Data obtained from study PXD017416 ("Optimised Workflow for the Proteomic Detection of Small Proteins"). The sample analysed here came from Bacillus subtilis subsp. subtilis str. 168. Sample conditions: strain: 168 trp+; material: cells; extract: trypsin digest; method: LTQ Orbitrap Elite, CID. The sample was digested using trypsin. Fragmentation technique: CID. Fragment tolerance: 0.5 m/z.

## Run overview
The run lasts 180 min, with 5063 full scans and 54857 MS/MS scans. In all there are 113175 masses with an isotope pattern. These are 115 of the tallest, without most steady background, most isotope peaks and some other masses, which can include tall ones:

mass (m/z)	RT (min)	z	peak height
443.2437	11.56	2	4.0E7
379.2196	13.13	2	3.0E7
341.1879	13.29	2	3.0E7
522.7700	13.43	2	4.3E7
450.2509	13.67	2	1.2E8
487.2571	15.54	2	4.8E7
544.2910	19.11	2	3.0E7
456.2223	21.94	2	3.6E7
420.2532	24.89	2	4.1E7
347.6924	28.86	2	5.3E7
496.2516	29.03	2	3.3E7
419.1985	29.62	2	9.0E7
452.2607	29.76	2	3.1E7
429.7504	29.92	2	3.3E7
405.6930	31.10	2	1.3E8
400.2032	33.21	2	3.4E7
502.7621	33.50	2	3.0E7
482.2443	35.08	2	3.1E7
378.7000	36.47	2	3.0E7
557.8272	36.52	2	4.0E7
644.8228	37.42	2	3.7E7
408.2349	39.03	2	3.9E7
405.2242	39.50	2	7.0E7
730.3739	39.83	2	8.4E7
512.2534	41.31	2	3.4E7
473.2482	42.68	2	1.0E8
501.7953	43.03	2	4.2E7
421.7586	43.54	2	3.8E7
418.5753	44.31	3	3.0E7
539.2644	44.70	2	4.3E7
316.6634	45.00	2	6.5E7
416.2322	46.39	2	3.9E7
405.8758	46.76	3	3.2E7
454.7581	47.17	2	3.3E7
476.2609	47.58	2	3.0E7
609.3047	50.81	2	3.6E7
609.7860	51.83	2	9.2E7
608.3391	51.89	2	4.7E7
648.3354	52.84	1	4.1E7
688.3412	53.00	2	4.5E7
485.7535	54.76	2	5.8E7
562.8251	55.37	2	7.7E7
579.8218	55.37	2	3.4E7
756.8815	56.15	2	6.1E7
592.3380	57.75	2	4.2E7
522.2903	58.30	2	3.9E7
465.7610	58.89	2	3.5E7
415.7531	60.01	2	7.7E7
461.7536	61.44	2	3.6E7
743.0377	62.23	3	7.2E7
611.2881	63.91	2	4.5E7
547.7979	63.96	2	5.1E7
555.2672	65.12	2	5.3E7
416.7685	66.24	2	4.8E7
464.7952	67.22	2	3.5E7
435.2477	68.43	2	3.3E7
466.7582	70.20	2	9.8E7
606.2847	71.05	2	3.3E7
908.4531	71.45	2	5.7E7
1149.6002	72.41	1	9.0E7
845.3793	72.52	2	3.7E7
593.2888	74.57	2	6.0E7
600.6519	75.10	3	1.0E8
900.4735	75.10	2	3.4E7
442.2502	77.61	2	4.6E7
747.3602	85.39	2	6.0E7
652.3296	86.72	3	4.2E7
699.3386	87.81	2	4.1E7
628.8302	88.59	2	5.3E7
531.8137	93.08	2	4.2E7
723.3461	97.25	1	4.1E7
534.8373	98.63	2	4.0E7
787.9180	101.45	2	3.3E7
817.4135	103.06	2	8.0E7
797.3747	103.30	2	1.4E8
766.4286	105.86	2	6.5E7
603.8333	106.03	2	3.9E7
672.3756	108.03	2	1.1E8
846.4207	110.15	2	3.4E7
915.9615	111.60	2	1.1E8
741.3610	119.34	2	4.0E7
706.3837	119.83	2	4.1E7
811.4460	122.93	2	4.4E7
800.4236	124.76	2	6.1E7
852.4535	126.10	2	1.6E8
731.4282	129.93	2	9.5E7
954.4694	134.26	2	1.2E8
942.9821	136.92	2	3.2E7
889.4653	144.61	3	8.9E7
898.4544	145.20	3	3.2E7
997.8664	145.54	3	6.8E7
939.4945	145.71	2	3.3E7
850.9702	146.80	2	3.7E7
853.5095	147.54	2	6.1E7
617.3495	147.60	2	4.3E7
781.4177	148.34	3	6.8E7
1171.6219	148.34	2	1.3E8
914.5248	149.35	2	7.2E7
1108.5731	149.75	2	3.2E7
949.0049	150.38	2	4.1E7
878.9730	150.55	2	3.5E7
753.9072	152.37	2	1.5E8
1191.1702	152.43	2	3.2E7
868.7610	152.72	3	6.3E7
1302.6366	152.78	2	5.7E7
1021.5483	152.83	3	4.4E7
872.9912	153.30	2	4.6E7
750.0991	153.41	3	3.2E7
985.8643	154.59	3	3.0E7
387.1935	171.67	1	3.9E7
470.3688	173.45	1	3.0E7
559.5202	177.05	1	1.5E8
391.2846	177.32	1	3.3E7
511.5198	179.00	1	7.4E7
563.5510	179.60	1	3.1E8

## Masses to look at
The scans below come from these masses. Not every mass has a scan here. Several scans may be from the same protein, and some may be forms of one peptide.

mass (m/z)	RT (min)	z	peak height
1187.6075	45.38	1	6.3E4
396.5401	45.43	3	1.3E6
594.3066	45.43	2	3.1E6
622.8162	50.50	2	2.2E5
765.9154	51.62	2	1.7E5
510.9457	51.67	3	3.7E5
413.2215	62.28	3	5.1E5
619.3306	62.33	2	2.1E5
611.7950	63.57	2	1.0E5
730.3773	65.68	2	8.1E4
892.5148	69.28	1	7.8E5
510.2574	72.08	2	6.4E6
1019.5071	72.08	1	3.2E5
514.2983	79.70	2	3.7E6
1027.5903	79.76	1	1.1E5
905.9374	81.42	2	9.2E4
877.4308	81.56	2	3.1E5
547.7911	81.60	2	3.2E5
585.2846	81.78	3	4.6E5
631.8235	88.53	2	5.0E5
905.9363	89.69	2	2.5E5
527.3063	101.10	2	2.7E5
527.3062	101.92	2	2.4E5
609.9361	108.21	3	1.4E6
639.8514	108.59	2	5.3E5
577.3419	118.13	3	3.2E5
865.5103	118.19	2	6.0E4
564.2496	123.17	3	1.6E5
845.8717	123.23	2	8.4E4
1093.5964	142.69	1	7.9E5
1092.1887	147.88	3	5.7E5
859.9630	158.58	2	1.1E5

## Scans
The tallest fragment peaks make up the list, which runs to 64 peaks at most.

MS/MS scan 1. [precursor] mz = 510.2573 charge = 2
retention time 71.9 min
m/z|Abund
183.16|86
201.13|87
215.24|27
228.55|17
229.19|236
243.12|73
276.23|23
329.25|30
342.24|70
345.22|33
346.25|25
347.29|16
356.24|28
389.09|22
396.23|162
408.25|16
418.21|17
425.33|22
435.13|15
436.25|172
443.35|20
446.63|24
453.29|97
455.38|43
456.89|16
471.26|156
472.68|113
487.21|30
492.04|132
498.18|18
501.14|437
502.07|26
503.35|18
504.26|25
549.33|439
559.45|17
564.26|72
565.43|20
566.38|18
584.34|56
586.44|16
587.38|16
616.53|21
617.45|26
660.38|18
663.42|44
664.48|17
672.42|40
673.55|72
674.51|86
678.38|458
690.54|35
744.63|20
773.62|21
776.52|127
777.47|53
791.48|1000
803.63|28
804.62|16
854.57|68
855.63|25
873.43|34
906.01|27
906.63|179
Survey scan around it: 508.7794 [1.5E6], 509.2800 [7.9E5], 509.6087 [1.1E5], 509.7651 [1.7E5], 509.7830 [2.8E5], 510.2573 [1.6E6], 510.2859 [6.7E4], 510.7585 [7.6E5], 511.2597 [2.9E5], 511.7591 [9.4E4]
What it could be: {"LDLELC[Carbamidomethyl]EK": "firm, 99%"}
From: Inosose isomerase (iolI, P42419)
Matched peaks: 201.13 a2; 229.19 b2; 276.23 y2; 342.24 b3; 396.23 y6++; 436.25 y3; 443.35 a4; 453.29 b4-H2O; 471.26 b4; 501.14 p-H2O++; 549.33 y4; 584.34 b5; 678.38 y5; 791.48 y6; 873.43 b7; 906.63 y7

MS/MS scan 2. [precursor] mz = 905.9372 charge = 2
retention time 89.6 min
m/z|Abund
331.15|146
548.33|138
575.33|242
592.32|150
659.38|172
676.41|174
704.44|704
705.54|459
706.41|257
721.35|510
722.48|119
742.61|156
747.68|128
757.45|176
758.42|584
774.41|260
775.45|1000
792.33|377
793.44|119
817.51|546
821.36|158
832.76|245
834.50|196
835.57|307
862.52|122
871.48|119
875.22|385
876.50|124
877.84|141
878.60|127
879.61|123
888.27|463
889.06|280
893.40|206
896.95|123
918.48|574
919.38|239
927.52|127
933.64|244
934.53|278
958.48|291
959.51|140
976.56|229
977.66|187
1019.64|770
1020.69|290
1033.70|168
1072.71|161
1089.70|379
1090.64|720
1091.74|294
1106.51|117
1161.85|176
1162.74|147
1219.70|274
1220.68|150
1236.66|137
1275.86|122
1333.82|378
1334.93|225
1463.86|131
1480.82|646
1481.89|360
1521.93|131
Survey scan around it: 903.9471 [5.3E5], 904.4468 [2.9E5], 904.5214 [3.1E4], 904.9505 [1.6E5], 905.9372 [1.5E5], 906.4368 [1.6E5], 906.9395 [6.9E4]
What it could be: {"[Carbamidomethyl]-LC[Carbamidomethyl]FNEATTLENSNLK": "fair, 80%", "none of these": "speculative, 20%"}
From: Inosose isomerase (iolI, P42419), if the peptide is right
Matched peaks: 331.15 b2; 575.33 b4-NH3 or y5; 592.32 b4; 704.44 y6; 721.35 b5; 722.48 b5 M+1; 774.41 b6-H2O; 775.45 b6-NH3; 792.33 b6; 793.44 b6 M+1; 817.51 y7; 876.50 b7-NH3; 893.40 b7; 896.95 p-H2O++; 918.48 y8; 919.38 y8 M+1; 976.56 b8-H2O; 1019.64 y9; 1020.69 y9 M+1; 1090.64 y10; 1091.74 y10 M+1; 1219.70 y11; 1220.68 y11 M+1; 1236.66 b10; 1333.82 y12; 1334.93 y12 M+1; 1480.82 y13; 1481.89 y13 M+1

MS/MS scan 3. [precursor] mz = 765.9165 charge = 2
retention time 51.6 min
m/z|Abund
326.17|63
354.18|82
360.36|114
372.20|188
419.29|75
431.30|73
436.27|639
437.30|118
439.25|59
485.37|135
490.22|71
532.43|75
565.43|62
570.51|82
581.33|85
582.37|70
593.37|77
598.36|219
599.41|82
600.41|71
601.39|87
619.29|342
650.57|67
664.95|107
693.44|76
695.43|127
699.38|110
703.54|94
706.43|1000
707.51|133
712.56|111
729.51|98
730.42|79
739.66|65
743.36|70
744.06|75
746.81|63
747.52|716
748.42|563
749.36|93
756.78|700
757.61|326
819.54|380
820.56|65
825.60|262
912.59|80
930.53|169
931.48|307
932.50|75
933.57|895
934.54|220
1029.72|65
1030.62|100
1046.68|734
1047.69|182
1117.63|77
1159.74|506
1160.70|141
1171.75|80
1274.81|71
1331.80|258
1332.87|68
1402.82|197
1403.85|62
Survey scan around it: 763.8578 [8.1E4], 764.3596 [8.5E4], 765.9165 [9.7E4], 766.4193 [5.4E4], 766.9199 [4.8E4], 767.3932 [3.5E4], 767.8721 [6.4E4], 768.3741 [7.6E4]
What it could be: {"KAGDIINISSTAGQR": "firm, 99%"}
From: Uncharacterized oxidoreductase YoxD (yoxD, P14802)
Matched peaks: 354.18 b4-H2O; 360.36 y3; 372.20 b4; 431.30 y4; 485.37 b5; 532.43 y5; 570.51 a6; 581.33 b6-NH3; 598.36 b6; 599.41 b6 M+1; 601.39 y6-H2O; 619.29 y6; 695.43 b7-NH3; 706.43 y7; 707.51 y7 M+1; 712.56 b7; 756.78 p-H2O++; 819.54 y8; 820.56 y8 M+1; 825.60 b8; 912.59 b9; 933.57 y9; 934.54 y9 M+1; 1029.72 y10-NH3; 1046.68 y10; 1047.69 y10 M+1; 1159.74 y11; 1160.70 y11 M+1; 1171.75 b12; 1274.81 y12; 1331.80 y13; 1332.87 y13 M+1; 1402.82 y14; 1403.85 y14 M+1

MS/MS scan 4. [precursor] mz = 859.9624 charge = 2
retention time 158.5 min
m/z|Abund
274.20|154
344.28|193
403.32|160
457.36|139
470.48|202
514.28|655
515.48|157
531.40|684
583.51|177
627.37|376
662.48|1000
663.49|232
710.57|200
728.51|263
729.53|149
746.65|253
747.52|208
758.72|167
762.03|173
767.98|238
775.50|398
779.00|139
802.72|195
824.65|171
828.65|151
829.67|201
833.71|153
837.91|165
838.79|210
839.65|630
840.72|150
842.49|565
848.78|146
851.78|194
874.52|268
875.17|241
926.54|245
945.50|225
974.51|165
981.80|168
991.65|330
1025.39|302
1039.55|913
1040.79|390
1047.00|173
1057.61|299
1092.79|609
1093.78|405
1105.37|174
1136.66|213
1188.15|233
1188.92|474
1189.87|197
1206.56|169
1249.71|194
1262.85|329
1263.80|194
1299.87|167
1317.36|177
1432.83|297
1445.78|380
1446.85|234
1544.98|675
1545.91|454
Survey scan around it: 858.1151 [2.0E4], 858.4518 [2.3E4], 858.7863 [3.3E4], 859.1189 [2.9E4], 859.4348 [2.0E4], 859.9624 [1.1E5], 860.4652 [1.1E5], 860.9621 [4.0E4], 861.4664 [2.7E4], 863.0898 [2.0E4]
What it could be: {"[Delta:H(2)C(2)]-FAVLGLTESLMQEVR": "good, 90%"}
From: Uncharacterized oxidoreductase YoxD (yoxD, P14802)
Matched peaks: 274.20 y2; 344.28 b3; 403.32 y3; 457.36 b4; 514.28 b5; 531.40 y4; 627.37 b6; 662.48 y5; 663.49 y5 M+1; 710.57 b7-H2O; 728.51 b7; 729.53 b7 M+1; 775.50 y6; 839.65 b8-H2O; 840.72 b8-H2O M+1; 926.54 b9-H2O; 974.51 y8-NH3; 991.65 y8; 1057.61 b10; 1092.79 y9; 1093.78 y9 M+1; 1188.92 b11; 1189.87 b11 M+1; 1262.85 y11; 1263.80 y11 M+1; 1299.87 b12-NH3; 1445.78 b13; 1446.85 b13 M+1; 1544.98 b14; 1545.91 y14

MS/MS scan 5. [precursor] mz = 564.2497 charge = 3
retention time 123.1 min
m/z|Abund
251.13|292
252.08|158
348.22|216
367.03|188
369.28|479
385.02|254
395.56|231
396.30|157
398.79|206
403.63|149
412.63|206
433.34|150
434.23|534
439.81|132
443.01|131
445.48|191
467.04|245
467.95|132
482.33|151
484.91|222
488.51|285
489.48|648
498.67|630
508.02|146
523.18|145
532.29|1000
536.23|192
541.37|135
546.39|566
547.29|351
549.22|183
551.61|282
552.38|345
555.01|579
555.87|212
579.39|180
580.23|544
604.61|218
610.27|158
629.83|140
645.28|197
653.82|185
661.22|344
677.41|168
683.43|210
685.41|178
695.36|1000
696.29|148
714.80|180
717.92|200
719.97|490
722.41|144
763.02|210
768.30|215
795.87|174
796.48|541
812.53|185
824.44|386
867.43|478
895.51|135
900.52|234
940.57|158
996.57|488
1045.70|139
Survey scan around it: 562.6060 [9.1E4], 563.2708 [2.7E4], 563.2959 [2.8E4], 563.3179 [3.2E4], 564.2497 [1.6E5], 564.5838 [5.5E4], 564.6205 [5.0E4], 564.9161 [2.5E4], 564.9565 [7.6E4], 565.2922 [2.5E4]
What it could be: {"DHSLDDLAEYFQTH": "firm, 99%"}
From: Inosose isomerase (iolI, P42419)
Matched peaks: 348.22 y5++; 398.79 b7++; 434.23 b8++; 498.67 b9++; 532.29 y4; 580.23 b10++; 653.82 b11++; 683.43 b6; 695.36 y5; 696.29 y5 M+1; 717.92 b12++; 719.97 y12++; 768.30 b13++; 796.48 b7; 824.44 y6; 867.43 b8; 895.51 y7; 996.57 b9

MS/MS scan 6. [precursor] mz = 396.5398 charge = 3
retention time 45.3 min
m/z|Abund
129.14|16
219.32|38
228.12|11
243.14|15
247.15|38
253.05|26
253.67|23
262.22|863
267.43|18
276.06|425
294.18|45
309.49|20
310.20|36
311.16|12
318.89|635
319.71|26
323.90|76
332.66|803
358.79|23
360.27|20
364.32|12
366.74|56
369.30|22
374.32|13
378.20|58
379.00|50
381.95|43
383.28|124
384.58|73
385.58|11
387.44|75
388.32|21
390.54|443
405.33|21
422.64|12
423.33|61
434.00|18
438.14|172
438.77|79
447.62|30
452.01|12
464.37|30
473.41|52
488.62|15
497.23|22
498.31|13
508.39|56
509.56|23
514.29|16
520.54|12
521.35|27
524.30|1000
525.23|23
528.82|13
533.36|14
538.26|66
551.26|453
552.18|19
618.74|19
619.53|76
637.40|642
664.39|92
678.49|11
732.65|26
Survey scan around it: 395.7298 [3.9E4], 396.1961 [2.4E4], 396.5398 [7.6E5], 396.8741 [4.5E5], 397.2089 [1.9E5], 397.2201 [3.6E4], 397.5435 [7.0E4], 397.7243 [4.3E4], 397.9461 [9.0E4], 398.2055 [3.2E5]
What it could be: {"GHNEIITEFK": "firm, 99%"}
From: Inosose isomerase (iolI, P42419)
Matched peaks: 276.06 b5++; 294.18 y2; 332.66 b6++; 383.28 b7++; 390.54 p-H2O+++; 405.33 y3-H2O; 423.33 y3; 438.14 b4; 497.23 y8++; 521.35 b9++; 524.30 y4; 525.23 y4 M+1; 551.26 b5; 552.18 b5 M+1; 637.40 y5; 664.39 b6

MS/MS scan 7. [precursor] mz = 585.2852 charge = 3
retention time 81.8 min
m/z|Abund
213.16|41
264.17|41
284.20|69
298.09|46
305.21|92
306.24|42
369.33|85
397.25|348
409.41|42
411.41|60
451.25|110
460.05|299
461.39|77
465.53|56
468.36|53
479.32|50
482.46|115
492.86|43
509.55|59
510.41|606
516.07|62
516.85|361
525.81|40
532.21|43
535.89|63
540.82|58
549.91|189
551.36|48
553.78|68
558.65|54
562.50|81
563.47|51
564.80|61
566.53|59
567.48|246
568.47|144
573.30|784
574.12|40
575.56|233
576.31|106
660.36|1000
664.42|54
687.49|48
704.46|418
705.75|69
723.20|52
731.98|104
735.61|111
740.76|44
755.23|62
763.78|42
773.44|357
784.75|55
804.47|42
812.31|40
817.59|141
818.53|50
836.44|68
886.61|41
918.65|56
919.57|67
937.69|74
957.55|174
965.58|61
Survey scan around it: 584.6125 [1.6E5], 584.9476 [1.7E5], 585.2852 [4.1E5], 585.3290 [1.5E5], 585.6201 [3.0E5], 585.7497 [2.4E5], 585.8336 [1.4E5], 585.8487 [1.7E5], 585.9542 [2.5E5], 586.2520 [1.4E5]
What it could be: {"LC[Carbamidomethyl]FNEATTLENSNLK": "firm, 99%"}
From: Inosose isomerase (iolI, P42419)
Matched peaks: 409.41 y7++; 460.05 y8++; 461.39 y4; 510.41 y9++; 516.85 b9-H2O++; 575.56 y5; 664.42 b5; 704.46 y6; 731.98 y13-H2O++; 735.61 b6; 817.59 y7; 836.44 b7; 918.65 y8; 937.69 b8

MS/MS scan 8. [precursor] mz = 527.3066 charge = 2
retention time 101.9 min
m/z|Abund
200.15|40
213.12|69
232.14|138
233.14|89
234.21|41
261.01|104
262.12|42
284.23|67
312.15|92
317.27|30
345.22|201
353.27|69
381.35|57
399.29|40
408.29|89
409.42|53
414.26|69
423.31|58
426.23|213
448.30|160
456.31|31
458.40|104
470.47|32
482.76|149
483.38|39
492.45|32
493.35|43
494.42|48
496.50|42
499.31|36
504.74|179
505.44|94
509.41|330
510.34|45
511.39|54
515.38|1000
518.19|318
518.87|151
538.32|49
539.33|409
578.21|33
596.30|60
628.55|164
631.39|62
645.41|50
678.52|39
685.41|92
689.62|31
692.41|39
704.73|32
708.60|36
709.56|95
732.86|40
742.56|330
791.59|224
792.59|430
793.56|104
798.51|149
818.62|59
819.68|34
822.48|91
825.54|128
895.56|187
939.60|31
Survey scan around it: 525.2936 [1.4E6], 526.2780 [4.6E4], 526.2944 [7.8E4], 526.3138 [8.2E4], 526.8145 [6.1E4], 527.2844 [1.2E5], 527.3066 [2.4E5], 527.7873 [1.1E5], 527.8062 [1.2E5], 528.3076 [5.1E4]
What it could be: {"[Delta:H(2)C(2)]-EGVNIGLIGR": "good, 85%", "none of these": "speculative, 15%"}
From: Uncharacterized oxidoreductase YoxD (yoxD, P14802)
Matched peaks: 213.12 b2; 232.14 y2; 284.23 a3; 312.15 b3; 345.22 y3; 408.29 b4-H2O; 426.23 b4; 458.40 y4; 515.38 y5; 518.19 p-H2O++; 539.33 b5; 596.30 b6; 628.55 y6; 692.41 b7-NH3; 709.56 b7; 742.56 y7; 822.48 b8

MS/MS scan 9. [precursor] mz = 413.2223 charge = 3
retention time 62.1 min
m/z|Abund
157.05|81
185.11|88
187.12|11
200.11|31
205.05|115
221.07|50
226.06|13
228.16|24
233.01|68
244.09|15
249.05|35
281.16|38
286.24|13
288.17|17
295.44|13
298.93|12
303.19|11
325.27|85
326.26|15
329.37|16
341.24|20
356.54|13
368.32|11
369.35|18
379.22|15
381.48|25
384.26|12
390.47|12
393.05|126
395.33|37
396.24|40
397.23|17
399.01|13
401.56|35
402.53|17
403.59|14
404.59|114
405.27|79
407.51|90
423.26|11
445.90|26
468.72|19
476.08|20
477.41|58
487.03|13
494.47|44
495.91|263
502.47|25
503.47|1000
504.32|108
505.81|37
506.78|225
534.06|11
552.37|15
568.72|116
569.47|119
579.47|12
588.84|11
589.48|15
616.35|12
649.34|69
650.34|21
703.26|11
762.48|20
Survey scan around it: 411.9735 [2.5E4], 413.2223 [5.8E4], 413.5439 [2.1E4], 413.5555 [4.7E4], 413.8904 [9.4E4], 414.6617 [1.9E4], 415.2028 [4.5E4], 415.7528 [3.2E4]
What it could be: {"TMDKLPEYLK": "firm, 99%"}
From: Inosose isomerase (iolI, P42419)
Matched peaks: 205.05 a2; 233.01 b2; 325.27 y5++; 405.27 y3-H2O; 407.51 p-H2O+++; 445.90 y7++; 503.47 y8++; 568.72 y9++; 649.34 y5; 650.34 y5 M+1

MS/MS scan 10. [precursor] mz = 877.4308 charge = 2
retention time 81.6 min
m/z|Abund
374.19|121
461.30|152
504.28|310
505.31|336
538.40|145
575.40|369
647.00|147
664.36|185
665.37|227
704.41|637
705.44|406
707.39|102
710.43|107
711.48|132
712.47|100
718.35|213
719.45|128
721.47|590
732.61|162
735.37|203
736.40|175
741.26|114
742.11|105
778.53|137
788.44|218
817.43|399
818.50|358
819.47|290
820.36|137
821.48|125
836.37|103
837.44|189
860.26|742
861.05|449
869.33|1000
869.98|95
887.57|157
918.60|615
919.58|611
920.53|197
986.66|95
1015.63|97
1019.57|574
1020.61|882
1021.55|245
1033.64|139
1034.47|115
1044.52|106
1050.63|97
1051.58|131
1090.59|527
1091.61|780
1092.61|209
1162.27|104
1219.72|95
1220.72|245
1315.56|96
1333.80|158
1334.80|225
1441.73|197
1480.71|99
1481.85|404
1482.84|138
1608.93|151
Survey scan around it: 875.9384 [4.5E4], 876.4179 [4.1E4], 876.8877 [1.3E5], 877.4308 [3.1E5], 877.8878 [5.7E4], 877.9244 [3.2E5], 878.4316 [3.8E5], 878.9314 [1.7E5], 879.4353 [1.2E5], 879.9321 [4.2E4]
The same neutral mass as scan 7, in a different charge state and at about the same time. The peaks in common include scan 7's b5, b6, b7, y4, y5, y6, y7 and y8.
What it could be: {"LC[Carbamidomethyl]FNEATTLENSNLK": "good, 90%"}
From: Inosose isomerase (iolI, P42419)
Matched peaks: 374.19 y3; 461.30 y4; 575.40 y5; 664.36 b5; 704.41 y6; 707.39 a6; 718.35 b6-NH3; 719.45 b6-NH3 M+1; 735.37 b6; 817.43 y7; 836.37 b7; 869.33 p-NH3++; 918.60 y8; 1019.57 y9; 1050.63 b9; 1090.59 y10; 1219.72 y11; 1333.80 y12; 1480.71 y13

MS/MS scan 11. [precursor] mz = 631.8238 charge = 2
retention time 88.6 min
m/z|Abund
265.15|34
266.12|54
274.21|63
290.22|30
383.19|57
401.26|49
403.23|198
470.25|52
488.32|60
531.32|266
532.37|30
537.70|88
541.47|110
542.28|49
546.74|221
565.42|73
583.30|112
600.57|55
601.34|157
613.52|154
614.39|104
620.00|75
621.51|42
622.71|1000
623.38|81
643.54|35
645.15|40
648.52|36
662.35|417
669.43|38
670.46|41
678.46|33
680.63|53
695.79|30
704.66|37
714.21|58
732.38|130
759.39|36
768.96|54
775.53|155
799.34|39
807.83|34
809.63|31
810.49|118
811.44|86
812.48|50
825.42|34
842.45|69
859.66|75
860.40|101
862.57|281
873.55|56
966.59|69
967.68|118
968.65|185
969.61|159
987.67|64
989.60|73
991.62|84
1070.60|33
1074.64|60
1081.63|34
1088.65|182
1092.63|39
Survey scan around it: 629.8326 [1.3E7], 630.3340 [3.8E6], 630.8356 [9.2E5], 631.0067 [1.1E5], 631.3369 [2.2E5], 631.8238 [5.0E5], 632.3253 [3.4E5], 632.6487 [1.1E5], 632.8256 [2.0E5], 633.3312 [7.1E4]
Relative to scan 4, the neutral mass is about 456.28 Da lighter. Recurring here: that scan's y2, y3, y4, y5, y6, y8 and y9. Shifted by that mass: scan 4's b10 to 601.34 (b6 here), b11 to 732.38 (b7 here), b13 to 989.60 (b9 here), b14 to 1088.65 (b10 here).
What it could be: {"GLTESLMQEVR": "firm, 99%"}
From: Uncharacterized oxidoreductase YoxD (yoxD, P14802)
Matched peaks: 274.21 y2; 383.19 b4-H2O; 401.26 b4; 403.23 y3; 470.25 b5-H2O; 488.32 b5; 531.32 y4; 532.37 y4 M+1; 546.74 y9++; 583.30 b6-H2O; 601.34 b6; 622.71 p-H2O++; 662.35 y5; 732.38 b7; 775.53 y6; 842.45 b8-H2O; 860.40 b8; 862.57 y7; 989.60 b9; 991.62 y8; 1070.60 b10-H2O; 1074.64 y9-H2O; 1088.65 b10; 1092.63 y9

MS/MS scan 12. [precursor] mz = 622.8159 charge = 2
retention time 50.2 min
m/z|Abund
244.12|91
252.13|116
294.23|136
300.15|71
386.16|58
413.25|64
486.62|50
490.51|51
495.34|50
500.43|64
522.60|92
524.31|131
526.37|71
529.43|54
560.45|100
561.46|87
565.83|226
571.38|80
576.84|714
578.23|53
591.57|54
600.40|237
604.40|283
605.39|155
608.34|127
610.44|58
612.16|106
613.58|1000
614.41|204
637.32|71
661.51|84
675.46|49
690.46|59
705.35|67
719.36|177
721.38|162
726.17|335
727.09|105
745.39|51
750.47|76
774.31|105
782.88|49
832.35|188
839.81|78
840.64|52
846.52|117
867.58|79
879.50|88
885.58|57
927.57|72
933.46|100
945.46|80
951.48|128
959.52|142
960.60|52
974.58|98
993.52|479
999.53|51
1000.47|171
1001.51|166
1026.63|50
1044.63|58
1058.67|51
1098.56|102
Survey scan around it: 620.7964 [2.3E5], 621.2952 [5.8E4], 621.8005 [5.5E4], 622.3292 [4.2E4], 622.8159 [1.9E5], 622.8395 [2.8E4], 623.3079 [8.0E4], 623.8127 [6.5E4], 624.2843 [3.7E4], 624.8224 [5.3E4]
Compared with scan 6, this peptide measures about 57.02 Da heavier. Recurring here: that scan's y2, y4 and y5. Moved by the same mass: that scan's b4 to 495.34, b5 to 608.34, b6 to 721.38.
What it could be: {"[Carbamidomethyl]-GHNEIITEFK": "fair, 75%", "GH[Carbamidomethyl]NEIITEFK": "speculative, 5%", "none of these": "speculative, 20%"}
The doubt is over which residue is modified.
From: Inosose isomerase (iolI, P42419)
Matched peaks (best match): 252.13 b2; 294.23 y2; 495.34 b4; 524.31 y4; 565.83 y9++; 608.34 b5; 613.58 p-H2O++; 637.32 y5; 721.38 b6; 750.47 y6; 879.50 y7; 933.46 b8-H2O; 951.48 b8; 993.52 y8; 1098.56 b9

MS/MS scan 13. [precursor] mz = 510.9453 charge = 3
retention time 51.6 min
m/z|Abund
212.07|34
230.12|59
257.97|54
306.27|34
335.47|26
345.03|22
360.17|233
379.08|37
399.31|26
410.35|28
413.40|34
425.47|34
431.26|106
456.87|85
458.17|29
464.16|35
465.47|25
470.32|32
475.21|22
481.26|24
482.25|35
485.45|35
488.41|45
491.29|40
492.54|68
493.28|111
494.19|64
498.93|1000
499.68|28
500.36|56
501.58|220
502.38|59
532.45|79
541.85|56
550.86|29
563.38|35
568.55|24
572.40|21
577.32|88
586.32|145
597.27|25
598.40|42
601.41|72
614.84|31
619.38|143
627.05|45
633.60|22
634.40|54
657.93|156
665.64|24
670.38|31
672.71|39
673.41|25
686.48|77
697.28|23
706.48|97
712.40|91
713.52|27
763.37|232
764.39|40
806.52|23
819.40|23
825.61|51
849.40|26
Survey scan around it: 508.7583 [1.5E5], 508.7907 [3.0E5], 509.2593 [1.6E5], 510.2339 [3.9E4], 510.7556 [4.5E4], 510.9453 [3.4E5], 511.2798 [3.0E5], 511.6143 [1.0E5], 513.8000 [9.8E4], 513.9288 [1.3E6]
Same neutral mass as scan 3, in a different charge state and at about the same time. Recurring here: scan 3's b7, b8, y3, y4, y5, y6, y7 and y8.
What it could be: {"KAGDIINISSTAGQR": "firm, 99%"}
From: Uncharacterized oxidoreductase YoxD (yoxD, P14802)
Matched peaks: 360.17 y3; 431.26 y4; 456.87 b9++; 485.45 b5; 532.45 y5; 577.32 b12-H2O++; 586.32 b12++; 598.40 b6; 619.38 y6; 706.48 y7; 712.40 b7; 713.52 b7 M+1; 819.40 y8; 825.61 b8

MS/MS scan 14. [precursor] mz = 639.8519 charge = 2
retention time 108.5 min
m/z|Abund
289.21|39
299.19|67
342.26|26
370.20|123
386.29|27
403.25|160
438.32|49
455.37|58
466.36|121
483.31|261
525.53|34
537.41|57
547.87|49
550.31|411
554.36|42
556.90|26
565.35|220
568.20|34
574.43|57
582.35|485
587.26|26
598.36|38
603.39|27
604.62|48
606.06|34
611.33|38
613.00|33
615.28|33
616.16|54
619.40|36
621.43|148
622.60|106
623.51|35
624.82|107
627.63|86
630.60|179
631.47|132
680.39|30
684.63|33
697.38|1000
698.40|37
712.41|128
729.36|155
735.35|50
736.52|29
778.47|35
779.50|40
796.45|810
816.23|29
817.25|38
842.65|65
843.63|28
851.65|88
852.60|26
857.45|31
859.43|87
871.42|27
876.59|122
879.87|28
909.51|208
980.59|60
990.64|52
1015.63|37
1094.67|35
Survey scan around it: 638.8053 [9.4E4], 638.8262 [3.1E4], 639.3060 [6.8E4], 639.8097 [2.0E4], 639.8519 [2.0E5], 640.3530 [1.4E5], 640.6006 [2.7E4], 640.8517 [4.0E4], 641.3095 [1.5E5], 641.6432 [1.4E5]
What it could be: {"ALNALVFFNNR": "firm, 99%"}
From: Inosose isomerase (iolI, P42419)
Matched peaks: 289.21 y2; 299.19 b3; 342.26 a4; 370.20 b4; 386.29 y3-NH3; 403.25 y3; 466.36 b5-NH3; 483.31 b5; 547.87 y9++; 550.31 y4; 554.36 a6; 565.35 b6-NH3; 582.35 b6; 680.39 y5-NH3; 697.38 y5; 698.40 y5 M+1; 712.41 b7-NH3; 729.36 b7; 778.47 y6-H2O; 779.50 y6-NH3; 796.45 y6; 859.43 b8-NH3; 876.59 b8; 909.51 y7; 980.59 y8; 990.64 b9; 1094.67 y9

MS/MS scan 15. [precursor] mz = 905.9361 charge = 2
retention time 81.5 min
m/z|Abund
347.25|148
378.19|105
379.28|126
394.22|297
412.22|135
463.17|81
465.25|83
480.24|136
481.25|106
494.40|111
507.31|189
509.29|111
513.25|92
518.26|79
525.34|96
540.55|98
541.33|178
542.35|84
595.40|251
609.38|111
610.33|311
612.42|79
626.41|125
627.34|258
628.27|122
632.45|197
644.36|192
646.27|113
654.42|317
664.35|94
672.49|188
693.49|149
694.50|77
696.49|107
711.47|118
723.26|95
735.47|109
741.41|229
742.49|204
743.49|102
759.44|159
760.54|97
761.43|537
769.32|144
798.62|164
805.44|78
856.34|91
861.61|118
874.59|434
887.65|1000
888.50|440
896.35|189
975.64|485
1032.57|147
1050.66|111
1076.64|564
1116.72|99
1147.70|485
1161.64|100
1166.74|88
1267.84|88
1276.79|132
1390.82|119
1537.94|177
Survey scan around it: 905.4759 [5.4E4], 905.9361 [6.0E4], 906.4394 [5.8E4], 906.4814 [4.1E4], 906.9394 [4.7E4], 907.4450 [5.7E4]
What it could be: {"LC[Carbamidomethyl]FNEATTLENSNLK[Carbamidomethyl]": "tentative, 40%", "LC[Carbamidomethyl]FNEATTLE[Carbamidomethyl]NSNLK": "speculative, 5%", "none of these": "tentative, 55%"}
The doubt is over which residue is modified.
From: Inosose isomerase (iolI, P42419), if the peptide is right
Matched peaks (best match): 507.31 a4; 518.26 b4-NH3; 632.45 y5; 646.27 b5-H2O; 664.35 b5; 735.47 b6; 761.43 y6; 874.59 y7; 975.64 y8; 1032.57 b9-H2O; 1050.66 b9; 1076.64 y9; 1147.70 y10; 1161.64 b10-H2O; 1276.79 y11; 1390.82 y12; 1537.94 y13

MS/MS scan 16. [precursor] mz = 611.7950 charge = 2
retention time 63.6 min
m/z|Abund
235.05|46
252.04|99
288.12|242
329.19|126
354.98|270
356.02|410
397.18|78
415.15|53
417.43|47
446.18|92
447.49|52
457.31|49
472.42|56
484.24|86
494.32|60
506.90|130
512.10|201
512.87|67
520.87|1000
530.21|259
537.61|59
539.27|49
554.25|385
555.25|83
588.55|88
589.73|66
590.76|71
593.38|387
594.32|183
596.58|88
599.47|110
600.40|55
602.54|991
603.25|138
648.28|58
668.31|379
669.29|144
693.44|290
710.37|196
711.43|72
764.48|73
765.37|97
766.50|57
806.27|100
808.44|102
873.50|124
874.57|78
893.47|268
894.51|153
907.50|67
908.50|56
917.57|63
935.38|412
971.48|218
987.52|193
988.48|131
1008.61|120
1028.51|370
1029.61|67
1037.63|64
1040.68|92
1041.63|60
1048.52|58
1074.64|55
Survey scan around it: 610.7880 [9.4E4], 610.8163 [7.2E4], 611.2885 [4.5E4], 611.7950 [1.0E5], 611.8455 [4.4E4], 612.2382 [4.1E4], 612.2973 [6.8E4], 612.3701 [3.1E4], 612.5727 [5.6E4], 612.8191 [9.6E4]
What it could be: {"H[Carbamidomethyl]GYDYIEIR": "tentative, 55%", "[Carbamidomethyl]-HGYDYIEIR": "speculative, 35%"}
The doubt is over which residue is modified.
From: Inosose isomerase (iolI, P42419)
Matched peaks (best match): 235.05 b2-NH3; 252.04 b2; 288.12 y2; 397.18 b3-H2O; 415.15 b3; 512.10 b4-H2O; 530.21 b4; 602.54 p-H2O++; 693.44 y5; 806.27 b6; 808.44 y6; 935.38 b7; 971.48 y7; 1028.51 y8; 1029.61 y8 M+1; 1048.52 b8

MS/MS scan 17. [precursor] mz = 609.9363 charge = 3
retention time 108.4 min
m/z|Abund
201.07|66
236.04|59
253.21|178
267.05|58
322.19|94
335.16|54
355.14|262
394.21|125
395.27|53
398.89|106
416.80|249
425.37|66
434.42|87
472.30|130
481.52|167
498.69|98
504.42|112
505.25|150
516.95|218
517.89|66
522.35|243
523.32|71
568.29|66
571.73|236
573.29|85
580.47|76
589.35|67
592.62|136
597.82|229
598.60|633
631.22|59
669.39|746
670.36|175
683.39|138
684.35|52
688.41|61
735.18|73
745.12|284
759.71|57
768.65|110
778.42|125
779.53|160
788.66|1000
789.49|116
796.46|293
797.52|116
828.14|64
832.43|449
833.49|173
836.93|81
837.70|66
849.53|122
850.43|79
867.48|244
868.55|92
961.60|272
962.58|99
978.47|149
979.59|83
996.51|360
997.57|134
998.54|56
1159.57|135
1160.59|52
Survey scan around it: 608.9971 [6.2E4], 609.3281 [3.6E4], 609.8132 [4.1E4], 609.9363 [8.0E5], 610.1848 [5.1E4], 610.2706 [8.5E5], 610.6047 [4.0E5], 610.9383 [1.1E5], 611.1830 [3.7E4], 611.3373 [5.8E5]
Compared with scan 5, the neutral mass is about 137.06 Da heavier. Shared peaks include that scan's b7, b7++, b8, b8++, b9, b9++, b10++ and b13++. Shifted by that mass, divided by the ion's charge: scan 5's y4 to 669.39 (y5 here), y5 to 832.43 (y6 here), y5++ to 416.80 (y6++ here), y6 to 961.60 (y7 here), y12++ to 788.66 (y13++ here).
What it could be: {"DHSLDDLAEYFQTHH": "firm, 99%"}
From: Inosose isomerase (iolI, P42419)
Matched peaks: 253.21 b2; 322.19 b3-H2O; 335.16 y5++; 394.21 y3; 398.89 b7++; 416.80 y6++; 434.42 b8++; 472.30 y7-H2O++; 481.52 y7++; 498.69 b9++; 504.42 y4-H2O; 516.95 y8++; 522.35 y4; 523.32 y4 M+1; 568.29 b5; 573.29 y9++; 580.47 b10++; 669.39 y5; 670.36 y5 M+1; 683.39 b6; 684.35 b6 M+1; 688.41 y11++; 745.12 y12++; 768.65 b13++; 778.42 b7-H2O; 779.53 y13-H2O++; 788.66 y13++; 796.46 b7; 797.52 b7 M+1; 828.14 b14-H2O++; 832.43 y6; 833.49 y6 M+1; 836.93 b14++; 867.48 b8; 868.55 b8 M+1; 961.60 y7; 962.58 y7 M+1; 978.47 b9-H2O; 979.59 b9-H2O M+1; 996.51 b9; 997.57 b9 M+1; 1159.57 b10; 1160.59 b10 M+1

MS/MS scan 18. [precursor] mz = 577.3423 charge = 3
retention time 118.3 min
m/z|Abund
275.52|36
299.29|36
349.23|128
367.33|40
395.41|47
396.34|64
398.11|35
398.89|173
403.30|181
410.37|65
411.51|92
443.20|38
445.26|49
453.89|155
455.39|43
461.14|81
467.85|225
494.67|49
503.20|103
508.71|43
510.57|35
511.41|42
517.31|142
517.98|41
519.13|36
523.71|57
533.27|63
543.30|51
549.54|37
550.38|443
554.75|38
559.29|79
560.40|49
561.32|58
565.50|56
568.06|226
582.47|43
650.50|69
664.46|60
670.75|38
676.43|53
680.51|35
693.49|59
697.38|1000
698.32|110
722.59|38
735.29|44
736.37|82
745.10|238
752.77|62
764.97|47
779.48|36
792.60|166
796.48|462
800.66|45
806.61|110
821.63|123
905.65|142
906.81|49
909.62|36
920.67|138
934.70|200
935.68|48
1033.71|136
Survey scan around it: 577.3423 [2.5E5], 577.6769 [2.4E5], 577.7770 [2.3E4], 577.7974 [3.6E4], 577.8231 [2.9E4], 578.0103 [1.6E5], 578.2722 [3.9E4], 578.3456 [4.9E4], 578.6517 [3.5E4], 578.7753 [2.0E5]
Compared with scan 14, the neutral mass is about 451.32 Da heavier. The peaks in common include scan 14's y3, y4, y5, y6 and y7. Shifted by that mass: that scan's b4 to 821.63 (b8 here), b5 to 934.70 (b9 here), b6 to 1033.71 (b10 here).
What it could be: {"IKPLALNALVFFNNR": "firm, 99%"}
From: Inosose isomerase (iolI, P42419)
Matched peaks: 349.23 y5++; 398.89 y6++; 403.30 y3; 411.51 b8++; 455.39 y7++; 467.85 b9++; 517.31 b10++; 550.38 y4; 664.46 b12++; 697.38 y5; 698.32 y5 M+1; 745.10 y13++; 779.48 y6-NH3; 796.48 y6; 821.63 b8; 909.62 y7; 934.70 b9; 935.68 b9 M+1; 1033.71 b10

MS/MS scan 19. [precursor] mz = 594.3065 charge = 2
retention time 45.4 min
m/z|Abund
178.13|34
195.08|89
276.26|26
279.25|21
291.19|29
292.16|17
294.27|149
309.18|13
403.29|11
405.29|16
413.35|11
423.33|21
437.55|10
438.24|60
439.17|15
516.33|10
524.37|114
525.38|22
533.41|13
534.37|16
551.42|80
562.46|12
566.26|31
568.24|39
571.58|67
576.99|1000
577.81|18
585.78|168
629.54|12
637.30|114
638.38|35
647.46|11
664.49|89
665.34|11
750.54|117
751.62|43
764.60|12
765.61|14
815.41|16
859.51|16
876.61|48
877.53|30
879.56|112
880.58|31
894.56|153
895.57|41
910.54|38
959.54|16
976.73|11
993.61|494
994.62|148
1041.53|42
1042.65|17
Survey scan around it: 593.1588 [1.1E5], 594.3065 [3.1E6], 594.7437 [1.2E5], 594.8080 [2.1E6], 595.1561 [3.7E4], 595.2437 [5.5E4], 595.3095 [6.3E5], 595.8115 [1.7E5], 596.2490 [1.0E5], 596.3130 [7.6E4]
The same neutral mass as scan 6, in a different charge state and at about the same time. Shared peaks include that scan's b4, b5, b6, y2, y3, y4 and y5.
What it could be: {"GHNEIITEFK": "firm, 99%"}
From: Inosose isomerase (iolI, P42419)
Matched peaks: 178.13 b2-NH3; 195.08 b2; 291.19 b3-H2O; 294.27 y2; 423.33 y3; 438.24 b4; 439.17 b4 M+1; 524.37 y4; 525.38 y4 M+1; 551.42 b5; 637.30 y5; 638.38 y5 M+1; 664.49 b6; 665.34 b6 M+1; 750.54 y6; 751.62 y6 M+1; 876.61 b8-H2O; 879.56 y7; 880.58 y7 M+1; 894.56 b8; 895.57 b8 M+1; 993.61 y8; 994.62 y8 M+1; 1041.53 b9; 1042.65 b9 M+1

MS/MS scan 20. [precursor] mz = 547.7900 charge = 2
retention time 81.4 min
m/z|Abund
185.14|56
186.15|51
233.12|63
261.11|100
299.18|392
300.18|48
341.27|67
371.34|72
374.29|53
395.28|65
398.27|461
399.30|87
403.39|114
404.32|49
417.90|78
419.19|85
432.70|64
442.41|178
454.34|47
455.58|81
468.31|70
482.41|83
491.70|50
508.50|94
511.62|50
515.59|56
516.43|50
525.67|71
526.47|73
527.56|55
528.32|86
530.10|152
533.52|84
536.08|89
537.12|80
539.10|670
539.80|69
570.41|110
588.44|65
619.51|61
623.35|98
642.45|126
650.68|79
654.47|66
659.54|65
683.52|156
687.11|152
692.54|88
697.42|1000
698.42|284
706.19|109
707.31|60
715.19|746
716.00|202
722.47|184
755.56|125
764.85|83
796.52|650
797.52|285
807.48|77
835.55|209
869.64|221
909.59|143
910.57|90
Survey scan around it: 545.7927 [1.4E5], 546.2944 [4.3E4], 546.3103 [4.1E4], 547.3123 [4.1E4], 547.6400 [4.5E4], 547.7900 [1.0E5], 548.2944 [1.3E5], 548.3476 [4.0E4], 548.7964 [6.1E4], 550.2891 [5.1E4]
Against scan 14, the neutral mass is about 184.12 Da lighter. Shared peaks include that scan's y3, y5, y6 and y7. Shifted by that mass, divided by the ion's charge: that scan's b4 to 186.15 (b2 here), b5 to 299.18 (b3 here), b6 to 398.27 (b4 here), b8 to 692.54 (b6 here), y9++ to 455.58 (y7++ here).
What it could be: {"NALVFFNNR": "good, 95%"}
From: Inosose isomerase (iolI, P42419)
Matched peaks: 186.15 b2; 299.18 b3; 398.27 b4; 399.30 b4 M+1; 403.39 y3; 455.58 y7++; 528.32 b5-NH3; 539.10 p-H2O++; 692.54 b6; 697.42 y5; 698.42 y5 M+1; 796.52 y6; 797.52 y6 M+1; 909.59 y7; 910.57 y7 M+1

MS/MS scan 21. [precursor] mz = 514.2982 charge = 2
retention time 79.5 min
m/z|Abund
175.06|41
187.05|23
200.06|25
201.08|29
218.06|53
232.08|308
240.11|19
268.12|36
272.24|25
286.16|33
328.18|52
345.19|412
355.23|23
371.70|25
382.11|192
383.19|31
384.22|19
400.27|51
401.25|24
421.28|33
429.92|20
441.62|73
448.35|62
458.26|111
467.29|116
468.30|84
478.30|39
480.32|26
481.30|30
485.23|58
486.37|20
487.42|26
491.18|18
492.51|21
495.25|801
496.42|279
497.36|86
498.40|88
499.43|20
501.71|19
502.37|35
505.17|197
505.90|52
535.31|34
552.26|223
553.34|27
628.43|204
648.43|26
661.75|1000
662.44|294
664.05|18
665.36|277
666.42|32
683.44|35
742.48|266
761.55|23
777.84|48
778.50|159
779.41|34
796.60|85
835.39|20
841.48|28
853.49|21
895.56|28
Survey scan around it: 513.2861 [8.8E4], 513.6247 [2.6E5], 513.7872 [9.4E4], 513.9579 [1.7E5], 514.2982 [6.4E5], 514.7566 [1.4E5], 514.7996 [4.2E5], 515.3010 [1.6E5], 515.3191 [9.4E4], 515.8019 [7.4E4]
Compared with scan 8, this peptide measures about 26.02 Da lighter. The peaks in common include scan 8's y2, y3, y4, y6 and y7. Moved by the same mass: scan 8's b2 to 187.05, b3 to 286.16, b4 to 400.27, b7 to 683.44.
What it could be: {"EGVNIGLIGR": "firm, 99%"}
From: Uncharacterized oxidoreductase YoxD (yoxD, P14802)
Matched peaks: 175.06 y1; 187.05 b2; 232.08 y2; 268.12 b3-H2O; 286.16 b3; 328.18 y3-NH3; 345.19 y3; 371.70 y7++; 382.11 b4-H2O; 400.27 b4; 421.28 y8++; 458.26 y4; 485.23 a5; 495.25 b5-H2O; 496.42 b5-H2O M+1; 505.17 p-H2O++; 552.26 b6-H2O; 628.43 y6; 665.36 b7-H2O; 683.44 b7; 742.48 y7; 778.50 b8-H2O; 841.48 y8; 853.49 b9

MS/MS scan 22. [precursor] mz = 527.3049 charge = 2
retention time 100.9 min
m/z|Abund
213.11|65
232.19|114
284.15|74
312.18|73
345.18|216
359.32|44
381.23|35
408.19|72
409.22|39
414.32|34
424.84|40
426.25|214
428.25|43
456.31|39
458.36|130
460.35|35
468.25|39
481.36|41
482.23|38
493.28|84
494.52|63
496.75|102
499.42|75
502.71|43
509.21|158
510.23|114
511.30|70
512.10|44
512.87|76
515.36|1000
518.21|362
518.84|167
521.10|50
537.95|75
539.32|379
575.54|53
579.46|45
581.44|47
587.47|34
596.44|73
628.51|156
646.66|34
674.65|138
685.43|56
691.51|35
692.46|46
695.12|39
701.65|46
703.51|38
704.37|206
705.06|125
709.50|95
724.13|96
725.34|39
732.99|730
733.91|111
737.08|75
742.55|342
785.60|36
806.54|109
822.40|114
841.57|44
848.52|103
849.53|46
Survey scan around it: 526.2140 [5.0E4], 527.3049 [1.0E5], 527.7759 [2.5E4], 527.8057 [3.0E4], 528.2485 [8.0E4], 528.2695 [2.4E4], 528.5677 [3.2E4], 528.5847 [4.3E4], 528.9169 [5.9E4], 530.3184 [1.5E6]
Same precursor as scan 8. The peaks in common include scan 8's b7, b8, y2, y3, y4, y5, y6 and y7.
What it could be: {"[Delta:H(2)C(2)]-EGVNIGLIGR": "good, 85%", "none of these": "speculative, 15%"}
From: Uncharacterized oxidoreductase YoxD (yoxD, P14802)
Matched peaks: 213.11 b2; 232.19 y2; 284.15 a3; 312.18 b3; 345.18 y3; 408.19 b4-H2O; 426.25 b4; 458.36 y4; 515.36 y5; 518.21 p-H2O++; 539.32 b5; 596.44 b6; 628.51 y6; 691.51 b7-H2O; 692.46 b7-NH3; 709.50 b7; 742.55 y7; 822.40 b8; 841.57 y8

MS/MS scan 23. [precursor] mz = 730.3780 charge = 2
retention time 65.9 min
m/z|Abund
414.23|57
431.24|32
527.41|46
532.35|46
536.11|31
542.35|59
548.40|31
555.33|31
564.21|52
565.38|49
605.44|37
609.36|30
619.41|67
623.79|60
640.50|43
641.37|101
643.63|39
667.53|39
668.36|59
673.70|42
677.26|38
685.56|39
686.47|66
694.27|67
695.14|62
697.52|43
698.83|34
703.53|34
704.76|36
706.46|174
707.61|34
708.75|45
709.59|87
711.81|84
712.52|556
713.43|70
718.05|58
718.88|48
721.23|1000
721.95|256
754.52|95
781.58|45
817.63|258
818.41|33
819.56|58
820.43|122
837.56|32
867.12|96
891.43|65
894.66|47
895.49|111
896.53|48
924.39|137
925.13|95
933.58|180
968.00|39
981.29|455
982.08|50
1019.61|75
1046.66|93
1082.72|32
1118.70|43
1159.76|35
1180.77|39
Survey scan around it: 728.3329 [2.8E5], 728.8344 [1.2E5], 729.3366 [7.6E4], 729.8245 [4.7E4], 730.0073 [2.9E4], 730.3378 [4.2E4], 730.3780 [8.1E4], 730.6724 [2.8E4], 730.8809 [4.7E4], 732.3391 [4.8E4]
Against scan 13, this peptide measures about 71.07 Da lighter. The peaks in common include that scan's y4, y5, y6, y7 and y8. Moved by the same mass: scan 13's b6 to 527.41 (b5 here), b7 to 641.37 (b6 here), b8 to 754.52 (b7 here).
What it could be: {"[Carbamidomethyl]-AGDIINISSTAGQR": "fair, 70%", "none of these": "speculative, 30%"}
From: Uncharacterized oxidoreductase YoxD (yoxD, P14802), if the peptide is right
Matched peaks: 431.24 y4; 527.41 b5; 532.35 y5; 619.41 y6; 641.37 b6; 706.46 y7; 707.61 y7 M+1; 721.23 p-H2O++; 754.52 b7; 819.56 y8; 933.58 y9; 1046.66 y10; 1082.72 b11-H2O; 1159.76 y11

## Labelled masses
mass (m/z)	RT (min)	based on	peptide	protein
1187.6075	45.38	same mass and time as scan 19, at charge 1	GHNEIITEFK	iolI
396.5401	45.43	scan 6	GHNEIITEFK	iolI
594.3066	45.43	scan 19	GHNEIITEFK	iolI
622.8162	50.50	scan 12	[Carbamidomethyl]-GHNEIITEFK (site uncertain)	iolI
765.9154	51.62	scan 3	KAGDIINISSTAGQR	yoxD
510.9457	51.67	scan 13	KAGDIINISSTAGQR	yoxD
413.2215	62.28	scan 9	TMDKLPEYLK	iolI
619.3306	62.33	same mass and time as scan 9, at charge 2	TMDKLPEYLK	iolI
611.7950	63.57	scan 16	H[Carbamidomethyl]GYDYIEIR (site uncertain)	iolI
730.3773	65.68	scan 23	[Carbamidomethyl]-AGDIINISSTAGQR (uncertain)	yoxD, if the peptide is right
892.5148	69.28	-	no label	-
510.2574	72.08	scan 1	LDLELC[Carbamidomethyl]EK	iolI
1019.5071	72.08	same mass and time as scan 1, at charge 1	LDLELC[Carbamidomethyl]EK	iolI
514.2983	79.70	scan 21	EGVNIGLIGR	yoxD
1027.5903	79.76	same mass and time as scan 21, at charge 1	EGVNIGLIGR	yoxD
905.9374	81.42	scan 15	LC[Carbamidomethyl]FNEATTLENSNLK[Carbamidomethyl] (only a guess)	iolI, if the peptide is right
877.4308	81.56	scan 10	LC[Carbamidomethyl]FNEATTLENSNLK	iolI
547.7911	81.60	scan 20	NALVFFNNR	iolI
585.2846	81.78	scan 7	LC[Carbamidomethyl]FNEATTLENSNLK	iolI
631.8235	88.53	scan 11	GLTESLMQEVR	yoxD
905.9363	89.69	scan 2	[Carbamidomethyl]-LC[Carbamidomethyl]FNEATTLENSNLK (uncertain)	iolI, if the peptide is right
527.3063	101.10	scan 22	[Delta:H(2)C(2)]-EGVNIGLIGR	yoxD
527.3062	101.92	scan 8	[Delta:H(2)C(2)]-EGVNIGLIGR	yoxD
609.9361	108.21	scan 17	DHSLDDLAEYFQTHH	iolI
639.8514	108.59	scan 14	ALNALVFFNNR	iolI
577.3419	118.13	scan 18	IKPLALNALVFFNNR	iolI
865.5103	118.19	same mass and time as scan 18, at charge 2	IKPLALNALVFFNNR	iolI
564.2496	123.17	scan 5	DHSLDDLAEYFQTH	iolI
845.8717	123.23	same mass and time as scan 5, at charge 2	DHSLDDLAEYFQTH	iolI
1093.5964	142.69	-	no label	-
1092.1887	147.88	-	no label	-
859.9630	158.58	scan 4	[Delta:H(2)C(2)]-FAVLGLTESLMQEVR	yoxD

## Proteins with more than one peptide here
- Scans 1, 5, 6, 7, 9, 10, 12, 14, 16, 17, 18, 19 and 20: 10 peptides of Inosose isomerase (iolI, P42419). These scans cover residues 3-74 and 78-87 of its 278 residues. Scans 2 and 15 may belong here too.
- Scans 3, 4, 8, 11, 13, 21 and 22: 4 peptides of Uncharacterized oxidoreductase YoxD (yoxD, P14802). These scans cover residues 29-38, 133-147 and 160-174 of its 238 residues. Scan 23 may belong here too.